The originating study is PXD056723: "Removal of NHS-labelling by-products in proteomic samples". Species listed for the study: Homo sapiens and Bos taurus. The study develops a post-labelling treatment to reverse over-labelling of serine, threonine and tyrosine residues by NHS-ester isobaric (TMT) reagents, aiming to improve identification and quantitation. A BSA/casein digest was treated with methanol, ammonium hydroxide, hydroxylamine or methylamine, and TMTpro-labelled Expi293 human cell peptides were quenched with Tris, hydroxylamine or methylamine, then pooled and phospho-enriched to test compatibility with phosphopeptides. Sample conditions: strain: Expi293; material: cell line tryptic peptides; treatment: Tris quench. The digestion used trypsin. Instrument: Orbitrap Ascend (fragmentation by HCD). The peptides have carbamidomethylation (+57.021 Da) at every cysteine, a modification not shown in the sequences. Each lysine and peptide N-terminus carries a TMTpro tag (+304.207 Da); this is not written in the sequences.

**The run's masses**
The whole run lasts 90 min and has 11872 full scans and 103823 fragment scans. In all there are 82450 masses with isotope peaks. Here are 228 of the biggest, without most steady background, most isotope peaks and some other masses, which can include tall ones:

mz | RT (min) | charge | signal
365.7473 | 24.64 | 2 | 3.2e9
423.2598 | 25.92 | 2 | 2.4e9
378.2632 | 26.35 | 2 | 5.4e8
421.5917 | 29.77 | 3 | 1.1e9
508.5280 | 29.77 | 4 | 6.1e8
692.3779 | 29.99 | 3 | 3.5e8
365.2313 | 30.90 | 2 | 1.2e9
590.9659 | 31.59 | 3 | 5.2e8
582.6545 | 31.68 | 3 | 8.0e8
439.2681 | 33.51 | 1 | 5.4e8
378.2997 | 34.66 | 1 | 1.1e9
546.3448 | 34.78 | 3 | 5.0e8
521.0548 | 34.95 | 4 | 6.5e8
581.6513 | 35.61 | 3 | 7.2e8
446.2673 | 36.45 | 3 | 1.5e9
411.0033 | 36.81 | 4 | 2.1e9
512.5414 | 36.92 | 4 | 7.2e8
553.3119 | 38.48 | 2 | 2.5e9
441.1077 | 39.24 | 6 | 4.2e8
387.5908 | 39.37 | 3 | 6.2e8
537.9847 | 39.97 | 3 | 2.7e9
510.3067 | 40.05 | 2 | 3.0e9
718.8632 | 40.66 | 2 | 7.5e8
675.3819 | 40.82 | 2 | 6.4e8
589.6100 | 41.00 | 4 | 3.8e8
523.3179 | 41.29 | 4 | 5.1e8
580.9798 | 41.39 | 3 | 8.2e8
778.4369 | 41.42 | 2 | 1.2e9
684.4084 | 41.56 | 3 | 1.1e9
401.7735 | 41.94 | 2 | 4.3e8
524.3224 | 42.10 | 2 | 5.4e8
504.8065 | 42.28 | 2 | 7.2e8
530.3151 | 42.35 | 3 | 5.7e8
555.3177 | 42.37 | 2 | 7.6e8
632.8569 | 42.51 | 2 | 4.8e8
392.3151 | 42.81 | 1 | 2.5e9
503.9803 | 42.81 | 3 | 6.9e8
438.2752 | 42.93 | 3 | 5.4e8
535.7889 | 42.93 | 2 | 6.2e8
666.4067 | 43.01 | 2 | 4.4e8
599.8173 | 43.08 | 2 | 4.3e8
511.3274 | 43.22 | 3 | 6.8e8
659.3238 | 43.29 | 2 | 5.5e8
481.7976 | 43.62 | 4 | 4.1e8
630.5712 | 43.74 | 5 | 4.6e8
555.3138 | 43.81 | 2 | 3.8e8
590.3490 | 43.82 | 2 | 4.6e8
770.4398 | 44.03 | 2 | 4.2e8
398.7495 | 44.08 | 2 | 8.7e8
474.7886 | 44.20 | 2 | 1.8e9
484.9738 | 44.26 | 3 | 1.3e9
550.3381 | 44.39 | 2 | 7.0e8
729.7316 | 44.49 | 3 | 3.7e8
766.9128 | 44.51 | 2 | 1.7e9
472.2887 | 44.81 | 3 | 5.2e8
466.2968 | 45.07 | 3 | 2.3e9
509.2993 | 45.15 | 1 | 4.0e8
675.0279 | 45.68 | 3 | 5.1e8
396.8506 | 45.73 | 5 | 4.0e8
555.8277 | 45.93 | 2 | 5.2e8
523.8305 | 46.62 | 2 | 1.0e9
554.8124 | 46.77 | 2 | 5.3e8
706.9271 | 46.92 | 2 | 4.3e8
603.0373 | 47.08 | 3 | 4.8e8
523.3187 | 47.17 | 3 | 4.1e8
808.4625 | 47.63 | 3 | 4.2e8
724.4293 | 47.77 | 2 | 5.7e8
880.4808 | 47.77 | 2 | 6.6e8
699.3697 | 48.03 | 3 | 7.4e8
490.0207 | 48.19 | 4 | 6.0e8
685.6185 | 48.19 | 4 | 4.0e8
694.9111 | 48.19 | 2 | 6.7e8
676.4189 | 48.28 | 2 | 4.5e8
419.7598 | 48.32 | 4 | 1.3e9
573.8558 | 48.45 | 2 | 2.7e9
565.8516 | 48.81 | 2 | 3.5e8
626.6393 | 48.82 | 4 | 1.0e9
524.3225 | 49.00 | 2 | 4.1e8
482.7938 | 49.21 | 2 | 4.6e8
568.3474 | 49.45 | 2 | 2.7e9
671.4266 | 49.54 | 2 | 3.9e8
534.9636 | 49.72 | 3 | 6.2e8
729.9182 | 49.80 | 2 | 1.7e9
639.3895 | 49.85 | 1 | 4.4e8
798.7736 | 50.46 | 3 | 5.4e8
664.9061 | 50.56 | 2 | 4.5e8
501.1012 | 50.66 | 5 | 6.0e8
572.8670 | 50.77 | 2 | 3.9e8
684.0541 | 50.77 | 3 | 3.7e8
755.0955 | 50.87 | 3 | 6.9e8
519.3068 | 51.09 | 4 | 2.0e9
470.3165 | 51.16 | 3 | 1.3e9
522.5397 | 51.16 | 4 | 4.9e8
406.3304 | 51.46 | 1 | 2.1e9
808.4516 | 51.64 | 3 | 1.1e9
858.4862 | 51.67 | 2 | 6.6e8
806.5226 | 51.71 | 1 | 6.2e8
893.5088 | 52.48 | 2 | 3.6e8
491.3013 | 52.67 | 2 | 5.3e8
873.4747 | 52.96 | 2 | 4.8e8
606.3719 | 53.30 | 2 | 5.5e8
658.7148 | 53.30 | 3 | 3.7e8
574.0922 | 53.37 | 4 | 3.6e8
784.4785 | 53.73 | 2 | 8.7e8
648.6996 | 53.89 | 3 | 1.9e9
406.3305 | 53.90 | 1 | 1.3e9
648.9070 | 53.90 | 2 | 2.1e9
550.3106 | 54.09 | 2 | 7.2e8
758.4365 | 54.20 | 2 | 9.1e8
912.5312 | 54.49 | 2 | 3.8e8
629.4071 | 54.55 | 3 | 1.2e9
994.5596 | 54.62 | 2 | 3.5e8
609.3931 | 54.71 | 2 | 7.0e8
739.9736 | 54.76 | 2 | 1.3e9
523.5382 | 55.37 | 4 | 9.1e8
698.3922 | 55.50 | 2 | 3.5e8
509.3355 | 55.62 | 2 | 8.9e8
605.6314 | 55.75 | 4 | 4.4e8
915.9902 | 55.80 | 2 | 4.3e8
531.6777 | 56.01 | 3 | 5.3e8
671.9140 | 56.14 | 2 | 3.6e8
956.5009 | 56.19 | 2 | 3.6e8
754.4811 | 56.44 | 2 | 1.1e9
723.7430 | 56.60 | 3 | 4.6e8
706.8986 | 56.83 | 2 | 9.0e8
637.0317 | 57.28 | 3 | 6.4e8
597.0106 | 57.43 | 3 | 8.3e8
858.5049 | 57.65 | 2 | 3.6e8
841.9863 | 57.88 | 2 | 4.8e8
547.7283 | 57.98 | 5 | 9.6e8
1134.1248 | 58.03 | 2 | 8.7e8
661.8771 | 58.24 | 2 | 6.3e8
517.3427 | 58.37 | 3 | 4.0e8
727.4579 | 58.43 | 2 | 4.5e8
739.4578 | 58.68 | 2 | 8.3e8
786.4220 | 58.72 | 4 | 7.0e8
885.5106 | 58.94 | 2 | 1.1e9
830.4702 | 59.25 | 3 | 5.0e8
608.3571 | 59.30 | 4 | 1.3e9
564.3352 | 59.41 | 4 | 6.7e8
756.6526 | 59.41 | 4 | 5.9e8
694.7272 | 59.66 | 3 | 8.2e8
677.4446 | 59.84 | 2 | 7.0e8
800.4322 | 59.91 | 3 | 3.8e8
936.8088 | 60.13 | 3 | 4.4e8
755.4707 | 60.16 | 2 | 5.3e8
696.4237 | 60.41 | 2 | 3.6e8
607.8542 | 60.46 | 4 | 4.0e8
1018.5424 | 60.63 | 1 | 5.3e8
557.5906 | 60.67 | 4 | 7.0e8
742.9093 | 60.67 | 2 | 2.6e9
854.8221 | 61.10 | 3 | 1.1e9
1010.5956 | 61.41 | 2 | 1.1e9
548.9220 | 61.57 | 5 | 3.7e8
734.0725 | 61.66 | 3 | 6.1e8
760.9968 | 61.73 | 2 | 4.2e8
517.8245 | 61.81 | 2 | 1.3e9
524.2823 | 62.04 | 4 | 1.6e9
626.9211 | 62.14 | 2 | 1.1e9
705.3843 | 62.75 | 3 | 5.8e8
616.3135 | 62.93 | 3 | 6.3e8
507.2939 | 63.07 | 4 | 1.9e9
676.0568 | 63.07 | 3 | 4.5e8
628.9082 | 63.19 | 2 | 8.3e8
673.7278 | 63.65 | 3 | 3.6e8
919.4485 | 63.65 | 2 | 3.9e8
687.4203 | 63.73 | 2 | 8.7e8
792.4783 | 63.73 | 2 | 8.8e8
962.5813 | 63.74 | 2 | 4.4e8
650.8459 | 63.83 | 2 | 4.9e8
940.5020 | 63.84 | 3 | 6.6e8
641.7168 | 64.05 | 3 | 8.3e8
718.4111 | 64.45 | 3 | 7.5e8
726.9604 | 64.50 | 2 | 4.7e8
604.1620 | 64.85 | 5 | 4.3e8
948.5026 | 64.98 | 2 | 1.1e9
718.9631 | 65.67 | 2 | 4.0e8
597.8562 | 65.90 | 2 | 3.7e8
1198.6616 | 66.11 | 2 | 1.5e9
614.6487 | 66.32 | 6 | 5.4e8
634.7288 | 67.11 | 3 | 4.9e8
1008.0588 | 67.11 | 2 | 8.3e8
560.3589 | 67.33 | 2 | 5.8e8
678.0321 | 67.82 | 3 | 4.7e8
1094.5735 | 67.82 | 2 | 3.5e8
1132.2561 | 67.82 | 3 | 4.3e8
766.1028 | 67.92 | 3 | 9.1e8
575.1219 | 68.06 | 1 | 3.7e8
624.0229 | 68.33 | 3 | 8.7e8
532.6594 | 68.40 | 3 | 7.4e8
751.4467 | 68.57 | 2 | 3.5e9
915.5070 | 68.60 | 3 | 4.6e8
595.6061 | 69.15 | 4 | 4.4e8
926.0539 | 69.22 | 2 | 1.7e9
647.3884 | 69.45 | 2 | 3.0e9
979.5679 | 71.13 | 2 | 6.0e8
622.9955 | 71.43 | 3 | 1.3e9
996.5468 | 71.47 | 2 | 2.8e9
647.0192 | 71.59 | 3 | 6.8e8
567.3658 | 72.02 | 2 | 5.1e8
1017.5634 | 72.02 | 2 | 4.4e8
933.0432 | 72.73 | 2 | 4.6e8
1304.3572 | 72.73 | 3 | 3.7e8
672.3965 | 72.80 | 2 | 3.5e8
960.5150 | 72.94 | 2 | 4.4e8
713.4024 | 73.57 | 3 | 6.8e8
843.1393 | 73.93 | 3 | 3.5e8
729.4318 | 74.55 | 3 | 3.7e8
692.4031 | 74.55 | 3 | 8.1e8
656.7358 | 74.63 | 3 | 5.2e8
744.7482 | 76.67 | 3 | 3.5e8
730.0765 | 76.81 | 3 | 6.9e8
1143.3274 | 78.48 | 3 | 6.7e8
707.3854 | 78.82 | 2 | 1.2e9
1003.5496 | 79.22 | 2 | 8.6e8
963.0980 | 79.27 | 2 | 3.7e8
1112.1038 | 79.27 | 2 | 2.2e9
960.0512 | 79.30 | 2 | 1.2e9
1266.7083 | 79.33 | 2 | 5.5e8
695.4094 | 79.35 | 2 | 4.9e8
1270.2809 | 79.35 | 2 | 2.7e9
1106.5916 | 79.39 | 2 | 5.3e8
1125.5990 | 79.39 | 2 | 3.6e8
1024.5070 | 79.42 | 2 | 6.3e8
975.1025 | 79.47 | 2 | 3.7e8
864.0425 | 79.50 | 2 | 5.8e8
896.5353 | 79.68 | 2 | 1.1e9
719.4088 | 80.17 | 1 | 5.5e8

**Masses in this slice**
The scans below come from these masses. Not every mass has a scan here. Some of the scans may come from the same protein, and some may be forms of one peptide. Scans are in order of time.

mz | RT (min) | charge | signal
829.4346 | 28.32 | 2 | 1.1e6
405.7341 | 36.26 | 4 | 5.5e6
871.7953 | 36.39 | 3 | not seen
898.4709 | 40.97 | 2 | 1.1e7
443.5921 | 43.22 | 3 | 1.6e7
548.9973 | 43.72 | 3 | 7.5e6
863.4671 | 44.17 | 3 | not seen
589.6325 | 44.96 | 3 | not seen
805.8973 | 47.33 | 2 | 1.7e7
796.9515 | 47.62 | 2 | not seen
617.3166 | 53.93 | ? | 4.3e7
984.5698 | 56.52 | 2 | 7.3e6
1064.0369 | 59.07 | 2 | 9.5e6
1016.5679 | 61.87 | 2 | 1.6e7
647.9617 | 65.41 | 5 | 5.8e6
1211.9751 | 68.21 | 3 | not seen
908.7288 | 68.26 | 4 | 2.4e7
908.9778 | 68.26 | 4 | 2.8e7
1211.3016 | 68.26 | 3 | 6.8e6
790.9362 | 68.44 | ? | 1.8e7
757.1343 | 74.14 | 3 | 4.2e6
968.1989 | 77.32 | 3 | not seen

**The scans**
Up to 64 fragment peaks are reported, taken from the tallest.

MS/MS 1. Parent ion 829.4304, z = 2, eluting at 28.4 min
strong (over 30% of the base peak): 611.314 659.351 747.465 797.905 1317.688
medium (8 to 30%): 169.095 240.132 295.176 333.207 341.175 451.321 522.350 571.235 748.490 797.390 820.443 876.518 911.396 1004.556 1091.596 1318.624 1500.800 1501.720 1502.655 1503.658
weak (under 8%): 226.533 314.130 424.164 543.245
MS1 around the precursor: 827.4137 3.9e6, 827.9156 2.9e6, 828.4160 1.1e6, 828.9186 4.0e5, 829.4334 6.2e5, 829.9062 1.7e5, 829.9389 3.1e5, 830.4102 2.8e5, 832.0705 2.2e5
Candidate peptides: {"ESM[+15.9949]ENPQAK": 0.90}
Source protein: Calmodulin-regulated spectrin-associated protein 2 (CAMSAP2, Q08AD1)
Explained peaks:
| m/z | ion |
|---|---|
| 451.321 | y1 |
| 522.350 | y2 |
| 747.465 | y4 |
| 820.443 | precursor-H2O 2+ |
| 911.396 | b5 |

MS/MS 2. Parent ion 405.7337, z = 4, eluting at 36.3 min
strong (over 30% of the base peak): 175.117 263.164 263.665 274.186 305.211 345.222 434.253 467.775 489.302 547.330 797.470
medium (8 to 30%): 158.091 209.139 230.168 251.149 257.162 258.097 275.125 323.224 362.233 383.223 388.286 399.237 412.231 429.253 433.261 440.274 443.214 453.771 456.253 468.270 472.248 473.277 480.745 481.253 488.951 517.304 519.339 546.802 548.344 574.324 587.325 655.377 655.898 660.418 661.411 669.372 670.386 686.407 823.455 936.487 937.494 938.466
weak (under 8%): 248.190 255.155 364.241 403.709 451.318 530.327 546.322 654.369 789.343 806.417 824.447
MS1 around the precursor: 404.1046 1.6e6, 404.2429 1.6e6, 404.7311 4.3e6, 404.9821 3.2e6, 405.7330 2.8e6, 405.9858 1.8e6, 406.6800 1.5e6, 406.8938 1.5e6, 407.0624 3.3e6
Candidate peptides: {"EILHHVNQAVR": 0.99}
Source protein: Rho guanine nucleotide exchange factor 1 (ARHGEF1, Q92888)
Explained peaks:
| m/z | ion |
|---|---|
| 158.091 | y1-NH3 |
| 175.117 | y1 |
| 251.149 | int. LH |
| 257.162 | y2-NH3 |
| 274.186 | y2 |
| 275.125 | int. HH |
| 305.211 | intact tag |
| 345.222 | y3 |
| 383.223 | b7 3+ |
| 399.237 | b4 2+ |
| 403.709 | y7-NH3 2+ |
| 412.231 | y7 2+ |
| 434.253 | b1 |
| 456.253 | y4-NH3 |
| 467.775 | b5 2+ |
| 472.248 | y8-NH3 2+ |
| 473.277 | y4 |
| 517.304 | b6 2+ |
| 519.339 | a2 |
| 547.330 | b2 |
| 574.324 | b7 2+ |
| 587.325 | y5 |
| 660.418 | b3 |
| 669.372 | y6-NH3 |
| 686.407 | y6 |
| 797.470 | b4 |
| 806.417 | y7-NH3 |
| 823.455 | y7 |

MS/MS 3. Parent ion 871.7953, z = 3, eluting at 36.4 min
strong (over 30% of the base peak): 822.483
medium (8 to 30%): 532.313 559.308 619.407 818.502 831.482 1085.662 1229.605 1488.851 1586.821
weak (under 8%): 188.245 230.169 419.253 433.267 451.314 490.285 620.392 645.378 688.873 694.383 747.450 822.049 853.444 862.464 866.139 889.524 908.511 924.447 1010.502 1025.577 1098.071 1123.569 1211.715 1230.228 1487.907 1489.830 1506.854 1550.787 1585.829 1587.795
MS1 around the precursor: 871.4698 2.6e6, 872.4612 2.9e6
Candidate peptides: {"NPKDPESNINSDNEK": 0.90}
Source protein: ATP-dependent DNA/RNA helicase DHX36 (DHX36, Q9H2U1)
Explained peaks:
| m/z | ion |
|---|---|
| 419.253 | b1 |
| 451.314 | y1 |
| 532.313 | b4 2+ |
| 645.378 | b6 2+ |
| 688.873 | b7 2+ |
| 866.139 | precursor-NH3 3+ |
| 1010.502 | y6 |
| 1098.071 | y14 2+ |
| 1123.569 | y7 |
| 1550.787 | y11 |
| 1586.821 | b9-NH3 |

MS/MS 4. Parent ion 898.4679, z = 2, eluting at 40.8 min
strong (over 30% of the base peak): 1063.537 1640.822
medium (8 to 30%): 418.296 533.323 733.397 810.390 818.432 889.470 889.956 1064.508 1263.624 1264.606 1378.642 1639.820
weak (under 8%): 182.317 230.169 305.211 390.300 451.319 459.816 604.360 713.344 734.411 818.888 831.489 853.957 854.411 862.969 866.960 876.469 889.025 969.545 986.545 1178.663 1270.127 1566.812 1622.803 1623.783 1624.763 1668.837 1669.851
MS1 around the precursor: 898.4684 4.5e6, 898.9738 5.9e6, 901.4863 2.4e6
Candidate peptides: {"LDAEPRPPPTQEAA": 0.99}
Source protein: Phenylalanine--tRNA ligase alpha subunit (FARSA, Q9Y285)
Explained peaks:
| m/z | ion |
|---|---|
| 305.211 | intact tag |
| 390.300 | a1 |
| 418.296 | b1 |
| 533.323 | b2 |
| 604.360 | b3 |
| 713.344 | y7 |
| 733.397 | b4 |
| 810.390 | y8 |
| 818.432 | b12 2+ |
| 853.957 | b13 2+ |
| 889.470 | precursor-H2O 2+ |
| 889.956 | precursor-NH3 2+ |
| 969.545 | b6-NH3 |
| 986.545 | b6 |
| 1063.537 | y10 |
| 1263.624 | y12 |
| 1378.642 | y13 |

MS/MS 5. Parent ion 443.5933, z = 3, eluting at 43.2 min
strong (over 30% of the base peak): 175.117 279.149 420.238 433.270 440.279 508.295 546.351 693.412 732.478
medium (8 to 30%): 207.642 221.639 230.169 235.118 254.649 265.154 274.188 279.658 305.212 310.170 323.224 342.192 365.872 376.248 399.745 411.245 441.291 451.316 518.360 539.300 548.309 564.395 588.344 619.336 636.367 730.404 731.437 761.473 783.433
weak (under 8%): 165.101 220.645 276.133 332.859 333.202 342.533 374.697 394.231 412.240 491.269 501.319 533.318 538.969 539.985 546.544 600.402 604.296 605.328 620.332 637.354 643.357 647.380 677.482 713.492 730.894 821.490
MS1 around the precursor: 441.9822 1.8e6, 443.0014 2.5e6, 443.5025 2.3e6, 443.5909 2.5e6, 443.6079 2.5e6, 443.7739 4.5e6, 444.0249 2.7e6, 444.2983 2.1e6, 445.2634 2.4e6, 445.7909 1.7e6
Candidate peptides: {"AGIFQPHVR": 0.99}
Source protein: Nuclear pore complex protein Nup155 (NUP155, O75694)
Explained peaks:
| m/z | ion |
|---|---|
| 175.117 | y1 |
| 235.118 | int. PH |
| 254.649 | y4 2+ |
| 274.188 | y2 |
| 276.133 | int. FQ |
| 305.212 | intact tag |
| 310.170 | y5-NH3 2+ |
| 376.248 | b1 |
| 411.245 | y3 |
| 433.270 | b2 |
| 491.269 | y4-NH3 |
| 508.295 | y4 |
| 518.360 | a3 |
| 546.351 | b3 |
| 619.336 | y5-NH3 |
| 636.367 | y5 |
| 693.412 | b4 |
| 783.433 | y6 |
| 821.490 | b5 |

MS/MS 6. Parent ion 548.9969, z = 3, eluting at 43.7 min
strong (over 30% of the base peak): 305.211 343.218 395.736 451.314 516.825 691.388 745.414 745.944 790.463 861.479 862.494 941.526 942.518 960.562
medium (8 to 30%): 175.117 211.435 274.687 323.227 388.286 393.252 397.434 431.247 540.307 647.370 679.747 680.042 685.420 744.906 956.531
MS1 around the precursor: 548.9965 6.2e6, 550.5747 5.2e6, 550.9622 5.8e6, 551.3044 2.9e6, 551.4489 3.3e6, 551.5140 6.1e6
Candidate peptides: {"TDGLVAVHPK": 0.99}
Source protein: ATP-dependent DNA/RNA helicase DHX36 (DHX36, Q9H2U1)
Explained peaks:
| m/z | ion |
|---|---|
| 274.687 | y2 2+ |
| 305.211 | intact tag |
| 343.218 | y3 2+ |
| 451.314 | y1 |
| 540.307 | b8-H2O 2+ |
| 685.420 | y3 |
| 691.388 | b4 |
| 790.463 | b5 |
| 861.479 | b6 |
| 960.562 | b7 |

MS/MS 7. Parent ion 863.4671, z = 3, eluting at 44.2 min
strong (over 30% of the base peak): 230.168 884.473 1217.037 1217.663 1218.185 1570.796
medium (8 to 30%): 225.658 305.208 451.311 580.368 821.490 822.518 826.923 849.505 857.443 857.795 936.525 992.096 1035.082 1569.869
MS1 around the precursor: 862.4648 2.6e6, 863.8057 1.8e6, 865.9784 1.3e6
Candidate peptides: {"NTPCSENKLDIQEK": 0.90}
Source protein: ATP-dependent DNA/RNA helicase DHX36 (DHX36, Q9H2U1)
Explained peaks:
| m/z | ion |
|---|---|
| 451.311 | y1 |
| 580.368 | y2 |
| 821.490 | y4 |
| 857.795 | precursor-NH3 3+ |
| 884.473 | b10 2+ |
| 936.525 | y5 |
| 1035.082 | y12 2+ |

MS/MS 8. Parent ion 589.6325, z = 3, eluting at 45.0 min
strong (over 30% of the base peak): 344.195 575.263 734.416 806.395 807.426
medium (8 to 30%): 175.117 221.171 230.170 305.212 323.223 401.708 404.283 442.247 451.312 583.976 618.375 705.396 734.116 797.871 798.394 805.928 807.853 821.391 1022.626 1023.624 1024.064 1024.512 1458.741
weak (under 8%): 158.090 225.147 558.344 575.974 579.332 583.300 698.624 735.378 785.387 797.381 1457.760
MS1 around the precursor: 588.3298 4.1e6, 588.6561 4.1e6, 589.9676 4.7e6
Candidate peptides: {"VVDSMEDEVQRR": 0.99}
Source protein: Phenylalanine--tRNA ligase alpha subunit (FARSA, Q9Y285)
Explained peaks:
| m/z | ion |
|---|---|
| 158.090 | y1-NH3 |
| 175.117 | y1 |
| 305.212 | intact tag |
| 344.195 | y5 2+ |
| 401.708 | y6 2+ |
| 404.283 | b1 |
| 442.247 | y3-NH3 |
| 558.344 | y4 |
| 575.263 | y9 2+ |
| 618.375 | b3 |
| 705.396 | b4 |
| 785.387 | y6-NH3 |

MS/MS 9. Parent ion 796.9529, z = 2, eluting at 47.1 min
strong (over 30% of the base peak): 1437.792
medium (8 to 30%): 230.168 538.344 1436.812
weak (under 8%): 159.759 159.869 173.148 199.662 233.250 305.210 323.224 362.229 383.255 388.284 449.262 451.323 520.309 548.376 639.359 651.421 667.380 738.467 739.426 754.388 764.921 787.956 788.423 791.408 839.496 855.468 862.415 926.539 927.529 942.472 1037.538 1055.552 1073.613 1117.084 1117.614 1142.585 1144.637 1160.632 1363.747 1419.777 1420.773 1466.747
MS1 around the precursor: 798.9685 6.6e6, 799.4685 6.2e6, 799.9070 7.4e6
Candidate peptides: {"GSAFSTSISK": 0.99}
Source protein: Phenylalanine--tRNA ligase alpha subunit (FARSA, Q9Y285)
Explained peaks:
| m/z | ion |
|---|---|
| 305.210 | intact tag |
| 362.229 | b1 |
| 449.262 | b2 |
| 451.323 | y1 |
| 520.309 | b3 |
| 538.344 | y2 |
| 651.421 | y3 |
| 667.380 | b4 |
| 738.467 | y4 |
| 754.388 | b5 |
| 787.956 | precursor-H2O 2+ |
| 788.423 | precursor-NH3 2+ |
| 839.496 | y5 |
| 855.468 | b6 |
| 926.539 | y6 |
| 942.472 | b7 |
| 1037.538 | b8-H2O |
| 1055.552 | b8 |
| 1073.613 | y7 |
| 1142.585 | b9 |
| 1144.637 | y8 |

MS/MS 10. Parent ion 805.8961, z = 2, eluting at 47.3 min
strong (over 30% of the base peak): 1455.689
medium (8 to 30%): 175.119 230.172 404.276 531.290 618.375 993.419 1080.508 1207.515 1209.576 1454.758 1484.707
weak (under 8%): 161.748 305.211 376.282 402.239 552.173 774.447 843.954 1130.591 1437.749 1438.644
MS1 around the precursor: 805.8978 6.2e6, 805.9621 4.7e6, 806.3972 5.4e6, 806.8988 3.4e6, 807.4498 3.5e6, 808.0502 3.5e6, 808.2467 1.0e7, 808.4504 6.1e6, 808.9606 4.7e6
Against scan 8, the neutral mass is about 156.10 Da lighter. Shared peaks include that scan's b1, b3 and y1. Moved by the same mass: that scan's y4 to 402.239 (y3 here).
Candidate peptides: {"VVDSMEDEVQR": 0.99}
Source protein: Phenylalanine--tRNA ligase alpha subunit (FARSA, Q9Y285)
Explained peaks:
| m/z | ion |
|---|---|
| 175.119 | y1 |
| 305.211 | intact tag |
| 376.282 | a1 |
| 402.239 | y3 |
| 404.276 | b1 |
| 531.290 | y4 |
| 618.375 | b3 |
| 993.419 | y8 |
| 1080.508 | b7 |
| 1207.515 | y10 |
| 1209.576 | b8 |

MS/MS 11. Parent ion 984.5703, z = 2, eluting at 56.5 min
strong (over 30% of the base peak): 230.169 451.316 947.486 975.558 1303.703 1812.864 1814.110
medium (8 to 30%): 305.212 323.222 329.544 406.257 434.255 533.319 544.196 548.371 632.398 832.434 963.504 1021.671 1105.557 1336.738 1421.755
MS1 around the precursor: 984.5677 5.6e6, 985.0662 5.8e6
Candidate peptides: {"EVVAEDGTVVTIK": 0.99}
Source protein: Kelch domain-containing protein 4 (KLHDC4, Q8TBB5)
Explained peaks:
| m/z | ion |
|---|---|
| 305.212 | intact tag |
| 406.257 | a1 |
| 434.255 | b1 |
| 451.316 | y1 |
| 533.319 | b2 |
| 632.398 | b3 |
| 947.486 | b6 |
| 975.558 | precursor-H2O 2+ |
| 1021.671 | y7 |
| 1105.557 | b8 |
| 1303.703 | b10 |
| 1336.738 | y10 |

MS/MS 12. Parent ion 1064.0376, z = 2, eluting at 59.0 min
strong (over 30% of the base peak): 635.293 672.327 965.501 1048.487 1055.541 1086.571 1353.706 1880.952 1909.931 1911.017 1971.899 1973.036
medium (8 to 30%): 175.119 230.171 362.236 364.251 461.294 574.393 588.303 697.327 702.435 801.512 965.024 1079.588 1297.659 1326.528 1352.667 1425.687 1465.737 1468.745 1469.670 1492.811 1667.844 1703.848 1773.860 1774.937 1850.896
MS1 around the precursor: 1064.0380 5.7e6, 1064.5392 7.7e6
Candidate peptides: {"GVIQVYDLGQDGQGMSR": 0.90}
Source protein: Nuclear pore complex protein Nup155 (NUP155, O75694)
Explained peaks:
| m/z | ion |
|---|---|
| 175.119 | y1 |
| 362.236 | b1 |
| 574.393 | b3 |
| 635.293 | y6 |
| 702.435 | b4 |
| 801.512 | b5 |
| 1048.487 | y10 |
| 1055.541 | precursor-NH3 2+ |
| 1079.588 | b7 |
| 1492.811 | b11 |

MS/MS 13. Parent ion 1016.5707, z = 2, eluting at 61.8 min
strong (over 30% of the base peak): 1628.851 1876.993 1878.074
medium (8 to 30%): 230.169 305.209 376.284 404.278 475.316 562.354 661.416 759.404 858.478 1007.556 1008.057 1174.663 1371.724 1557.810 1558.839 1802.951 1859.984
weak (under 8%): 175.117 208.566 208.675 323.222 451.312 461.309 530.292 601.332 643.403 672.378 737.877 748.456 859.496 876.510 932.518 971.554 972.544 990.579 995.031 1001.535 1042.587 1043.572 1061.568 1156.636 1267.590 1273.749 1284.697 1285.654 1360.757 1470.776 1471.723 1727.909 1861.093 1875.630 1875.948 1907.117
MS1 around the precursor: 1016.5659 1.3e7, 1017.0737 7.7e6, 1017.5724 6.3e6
Candidate peptides: {"VASVSQNAIVSAAGNIAR": 0.99}
Source protein: Nuclear pore complex protein Nup155 (NUP155, O75694)
Explained peaks:
| m/z | ion |
|---|---|
| 175.117 | y1 |
| 305.209 | intact tag |
| 376.284 | a1 |
| 404.278 | b1 |
| 475.316 | b2 |
| 530.292 | y5 |
| 562.354 | b3 |
| 601.332 | y6 |
| 643.403 | b4-H2O |
| 661.416 | b4 |
| 672.378 | y7 |
| 748.456 | b5 |
| 759.404 | y8 |
| 858.478 | y9 |
| 859.496 | b6-NH3 |
| 876.510 | b6 |
| 971.554 | y10 |
| 972.544 | b7-H2O |
| 1007.556 | precursor-H2O 2+ |
| 1008.057 | precursor-NH3 2+ |
| 1042.587 | y11 |
| 1043.572 | b8-H2O |
| 1061.568 | b8 |
| 1156.636 | y12 |
| 1174.663 | b9 |
| 1273.749 | b10 |
| 1284.697 | y13 |
| 1360.757 | b11 |
| 1371.724 | y14 |
| 1470.776 | y15 |
| 1557.810 | y16 |
| 1628.851 | y17 |

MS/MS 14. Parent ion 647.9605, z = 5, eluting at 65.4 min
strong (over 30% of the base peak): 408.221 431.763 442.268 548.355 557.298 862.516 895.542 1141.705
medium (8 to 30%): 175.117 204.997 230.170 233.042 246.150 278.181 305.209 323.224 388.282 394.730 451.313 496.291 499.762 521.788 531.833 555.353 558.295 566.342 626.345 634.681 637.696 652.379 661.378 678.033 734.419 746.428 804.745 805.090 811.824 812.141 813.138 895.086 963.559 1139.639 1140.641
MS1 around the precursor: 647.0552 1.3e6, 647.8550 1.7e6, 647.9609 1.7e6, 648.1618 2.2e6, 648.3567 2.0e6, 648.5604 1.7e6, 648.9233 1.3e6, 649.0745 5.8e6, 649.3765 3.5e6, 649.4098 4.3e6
Candidate peptides: {"HLMELNALDKQEELTPLGVHLAR": 0.90}
Source protein: ATP-dependent DNA/RNA helicase DHX36 (DHX36, Q9H2U1)
Explained peaks:
| m/z | ion |
|---|---|
| 175.117 | y1 |
| 246.150 | y2 |
| 278.181 | b2 2+ |
| 305.209 | intact tag |
| 408.221 | b4 2+ |
| 431.763 | y8 2+ |
| 442.268 | b1 |
| 496.291 | y4 |
| 521.788 | b6 2+ |
| 555.353 | b2 |
| 557.298 | b7 2+ |
| 634.681 | b11 3+ |
| 652.379 | y6 |
| 862.516 | y8 |
| 963.559 | y9 |

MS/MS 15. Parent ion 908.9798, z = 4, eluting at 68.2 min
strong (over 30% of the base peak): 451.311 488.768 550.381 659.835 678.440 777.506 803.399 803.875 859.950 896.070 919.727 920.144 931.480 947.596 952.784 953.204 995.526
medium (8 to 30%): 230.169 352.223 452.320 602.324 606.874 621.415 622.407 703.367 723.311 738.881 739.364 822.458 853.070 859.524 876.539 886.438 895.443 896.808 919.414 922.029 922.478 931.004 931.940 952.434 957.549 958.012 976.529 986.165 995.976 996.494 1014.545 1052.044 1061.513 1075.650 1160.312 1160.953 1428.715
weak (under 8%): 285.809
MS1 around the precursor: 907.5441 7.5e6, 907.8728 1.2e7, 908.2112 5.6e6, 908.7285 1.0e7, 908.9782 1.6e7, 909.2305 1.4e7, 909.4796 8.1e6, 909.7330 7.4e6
Candidate peptides: {"RLEASDGGLDSAELAAELGMEHQAVVGAVK as its M+1 isotope": 0.80, "RLEASDGGLDSAELAAELGMEHQ[+0.9840]AVVGAVK": 0.10}
A deamidated peptide is hard to tell from a heavier isotope of the unmodified one.
Source protein: Phenylalanine--tRNA ligase alpha subunit (FARSA, Q9Y285)
Explained peaks, assuming the first:
| m/z | ion |
|---|---|
| 352.223 | b3 2+ |
| 451.311 | y1 |
| 488.768 | b6 2+ |
| 550.381 | y2 |
| 602.324 | b9 2+ |
| 606.874 | y9 2+ |
| 621.415 | y3 |
| 659.835 | b10 2+ |
| 678.440 | y4 |
| 703.367 | b11 2+ |
| 738.881 | b12 2+ |
| 777.506 | y5 |
| 803.399 | b13 2+ |
| 853.070 | b22 3+ |
| 859.950 | b14 2+ |
| 886.438 | b15-H2O 2+ |
| 895.443 | b15 2+ |
| 922.478 | b16-NH3 2+ |
| 947.596 | y7 |
| 976.529 | b6 |
| 1052.044 | b18 2+ |
| 1075.650 | y8 |

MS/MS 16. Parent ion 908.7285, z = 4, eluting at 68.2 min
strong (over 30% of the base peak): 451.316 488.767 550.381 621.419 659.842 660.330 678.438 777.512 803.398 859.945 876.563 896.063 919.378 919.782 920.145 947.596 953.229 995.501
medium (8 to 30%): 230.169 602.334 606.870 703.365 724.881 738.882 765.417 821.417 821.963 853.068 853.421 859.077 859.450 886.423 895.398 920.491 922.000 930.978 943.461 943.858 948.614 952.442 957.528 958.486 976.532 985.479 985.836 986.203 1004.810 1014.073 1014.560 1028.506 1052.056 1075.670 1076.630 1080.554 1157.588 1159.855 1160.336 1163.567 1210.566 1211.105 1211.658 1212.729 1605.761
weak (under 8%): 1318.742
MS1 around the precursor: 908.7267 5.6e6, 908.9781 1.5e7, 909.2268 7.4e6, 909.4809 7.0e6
Candidate peptides: {"RLEASDGGLDSAELAAELGMEHQAVVGAVK": 0.99}
Source protein: Phenylalanine--tRNA ligase alpha subunit (FARSA, Q9Y285)
Explained peaks:
| m/z | ion |
|---|---|
| 451.316 | y1 |
| 488.767 | b6 2+ |
| 550.381 | y2 |
| 602.334 | b9 2+ |
| 606.870 | y9 2+ |
| 621.419 | y3 |
| 659.842 | b10 2+ |
| 678.438 | y4 |
| 703.365 | b11 2+ |
| 738.882 | b12 2+ |
| 765.417 | y12 2+ |
| 777.512 | y5 |
| 803.398 | b13 2+ |
| 821.963 | y13 2+ |
| 859.945 | b14 2+ |
| 922.000 | y15 2+ |
| 930.978 | b16 2+ |
| 957.528 | y16 2+ |
| 976.532 | b6 |
| 985.479 | b26 3+ |
| 995.501 | b17 2+ |
| 1014.073 | y17 2+ |
| 1052.056 | b18 2+ |
| 1075.670 | y8 |
| 1080.554 | b19 2+ |
| 1212.729 | y9 |

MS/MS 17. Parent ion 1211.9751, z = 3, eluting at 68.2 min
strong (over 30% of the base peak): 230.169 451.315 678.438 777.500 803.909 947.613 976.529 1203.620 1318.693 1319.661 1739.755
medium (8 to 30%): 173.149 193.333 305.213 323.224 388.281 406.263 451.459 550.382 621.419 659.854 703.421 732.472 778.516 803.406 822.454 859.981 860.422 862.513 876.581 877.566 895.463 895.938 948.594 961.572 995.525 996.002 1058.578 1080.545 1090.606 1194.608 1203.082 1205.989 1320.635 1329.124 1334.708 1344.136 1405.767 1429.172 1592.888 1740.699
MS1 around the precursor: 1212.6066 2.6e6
Candidate peptides: {"RLEASDGGLDSAELAAELGMEHQAVVGAVK as its M+2 isotope": 0.85}
Source protein: Phenylalanine--tRNA ligase alpha subunit (FARSA, Q9Y285)
Explained peaks:
| m/z | ion |
|---|---|
| 305.213 | intact tag |
| 451.315 | y1 |
| 550.382 | y2 |
| 621.419 | y3 |
| 659.854 | b10 2+ |
| 678.438 | y4 |
| 777.500 | y5 |
| 803.406 | b13 2+ |
| 803.909 | b13 2+ M+1 |
| 876.581 | y6 |
| 895.463 | b15 2+ |
| 947.613 | y7 |
| 976.529 | b6 |
| 1080.545 | b19 2+ |
| 1318.693 | b10 |
| 1319.661 | y24-H2O 2+ |

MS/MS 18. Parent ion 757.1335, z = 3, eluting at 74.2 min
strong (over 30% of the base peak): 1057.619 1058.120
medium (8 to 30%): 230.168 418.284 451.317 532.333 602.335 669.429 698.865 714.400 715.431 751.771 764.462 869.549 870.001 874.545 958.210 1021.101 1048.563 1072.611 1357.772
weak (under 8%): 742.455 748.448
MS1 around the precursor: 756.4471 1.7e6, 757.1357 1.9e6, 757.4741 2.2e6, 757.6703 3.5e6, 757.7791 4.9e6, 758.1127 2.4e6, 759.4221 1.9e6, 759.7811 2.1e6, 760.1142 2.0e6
Candidate peptides: {"NIPIPTLKDFAK": 0.90}
Source protein: Tropomodulin-3 (TMOD3, Q9NYL9)
Explained peaks:
| m/z | ion |
|---|---|
| 451.317 | y1 |
| 532.333 | b2 |
| 669.429 | y3 |
| 764.462 | y8 2+ |
| 869.549 | y10 2+ |
| 874.545 | b10 2+ |

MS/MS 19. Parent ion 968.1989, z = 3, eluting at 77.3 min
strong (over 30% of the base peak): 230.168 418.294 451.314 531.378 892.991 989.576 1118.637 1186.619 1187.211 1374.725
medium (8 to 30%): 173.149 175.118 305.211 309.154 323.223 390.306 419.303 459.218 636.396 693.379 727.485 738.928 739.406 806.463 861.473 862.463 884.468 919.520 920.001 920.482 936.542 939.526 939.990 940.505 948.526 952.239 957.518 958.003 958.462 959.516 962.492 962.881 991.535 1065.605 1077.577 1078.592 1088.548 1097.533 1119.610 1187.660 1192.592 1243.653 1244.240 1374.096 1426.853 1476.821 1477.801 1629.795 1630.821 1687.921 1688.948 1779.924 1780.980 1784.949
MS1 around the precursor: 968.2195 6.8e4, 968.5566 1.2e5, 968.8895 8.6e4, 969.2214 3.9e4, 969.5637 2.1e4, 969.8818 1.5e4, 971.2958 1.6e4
Candidate peptides: {"ILPVFDEPPNPTNVEESLKR": 0.90}
Source protein: Tropomodulin-3 (TMOD3, Q9NYL9)
Explained peaks:
| m/z | ion |
|---|---|
| 175.118 | y1 |
| 305.211 | intact tag |
| 309.154 | int. PPN |
| 390.306 | a1 |
| 418.294 | b1 |
| 459.218 | int. PVFD |
| 531.378 | b2 |
| 738.928 | y10 2+ |
| 884.468 | y13-NH3 2+ |
| 892.991 | y13 2+ |
| 948.526 | y14-H2O 2+ |
| 957.518 | y14 2+ |
| 989.576 | b6 |
| 1065.605 | y6 |
| 1088.548 | y16 2+ |
| 1118.637 | b7 |
| 1186.619 | y18 2+ |
| 1476.821 | y10 |
| 1687.921 | y12 |
| 1784.949 | y13 |

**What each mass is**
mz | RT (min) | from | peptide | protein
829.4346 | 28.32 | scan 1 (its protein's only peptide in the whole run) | ESM[+15.9949]ENPQAK | CAMSAP2 (rests on one peptide)
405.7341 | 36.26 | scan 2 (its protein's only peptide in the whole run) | EILHHVNQAVR | ARHGEF1 (rests on one peptide)
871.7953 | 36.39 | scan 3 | NPKDPESNINSDNEK | DHX36
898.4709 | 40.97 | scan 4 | LDAEPRPPPTQEAA | FARSA
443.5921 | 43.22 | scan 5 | AGIFQPHVR | NUP155
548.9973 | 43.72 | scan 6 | TDGLVAVHPK | DHX36
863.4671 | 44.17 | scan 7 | NTPCSENKLDIQEK | DHX36
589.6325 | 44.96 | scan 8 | VVDSMEDEVQRR | FARSA
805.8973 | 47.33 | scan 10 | VVDSMEDEVQR | FARSA
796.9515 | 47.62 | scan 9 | GSAFSTSISK | FARSA
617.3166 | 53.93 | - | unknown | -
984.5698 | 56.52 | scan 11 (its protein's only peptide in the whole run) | EVVAEDGTVVTIK | KLHDC4 (rests on one peptide)
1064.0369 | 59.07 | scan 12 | GVIQVYDLGQDGQGMSR | NUP155
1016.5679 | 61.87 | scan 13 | VASVSQNAIVSAAGNIAR | NUP155
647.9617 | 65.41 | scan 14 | HLMELNALDKQEELTPLGVHLAR | DHX36
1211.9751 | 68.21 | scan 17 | RLEASDGGLDSAELAAELGMEHQAVVGAVK as its M+2 isotope | FARSA
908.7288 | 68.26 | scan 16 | RLEASDGGLDSAELAAELGMEHQAVVGAVK | FARSA
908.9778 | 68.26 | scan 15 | RLEASDGGLDSAELAAELGMEHQAVVGAVK as its M+1 isotope (uncertain) | FARSA
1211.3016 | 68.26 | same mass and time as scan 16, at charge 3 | RLEASDGGLDSAELAAELGMEHQAVVGAVK | FARSA
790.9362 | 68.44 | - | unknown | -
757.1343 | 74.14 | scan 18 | NIPIPTLKDFAK | TMOD3
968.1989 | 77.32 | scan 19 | ILPVFDEPPNPTNVEESLKR | TMOD3

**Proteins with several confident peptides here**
- Scans 3, 6, 7 and 14: 4 peptides of ATP-dependent DNA/RNA helicase DHX36 (DHX36, Q9H2U1). These scans cover residues 132-145, 673-695, 815-829 and 863-872 of its 1008 residues.
- Scans 4, 8, 9, 10, 15, 16 and 17: 5 peptides of Phenylalanine--tRNA ligase alpha subunit (FARSA, Q9Y285). These scans cover residues 13-42, 128-139, 178-187 and 495-508 of its 508 residues.
- Scans 5, 12 and 13: 3 peptides of Nuclear pore complex protein Nup155 (NUP155, O75694). These scans cover residues 154-162 and 298-332 of its 1391 residues.
- Scans 18 and 19: 2 peptides of Tropomodulin-3 (TMOD3, Q9NYL9). These scans cover residues 173-192 and 210-221 of its 352 residues.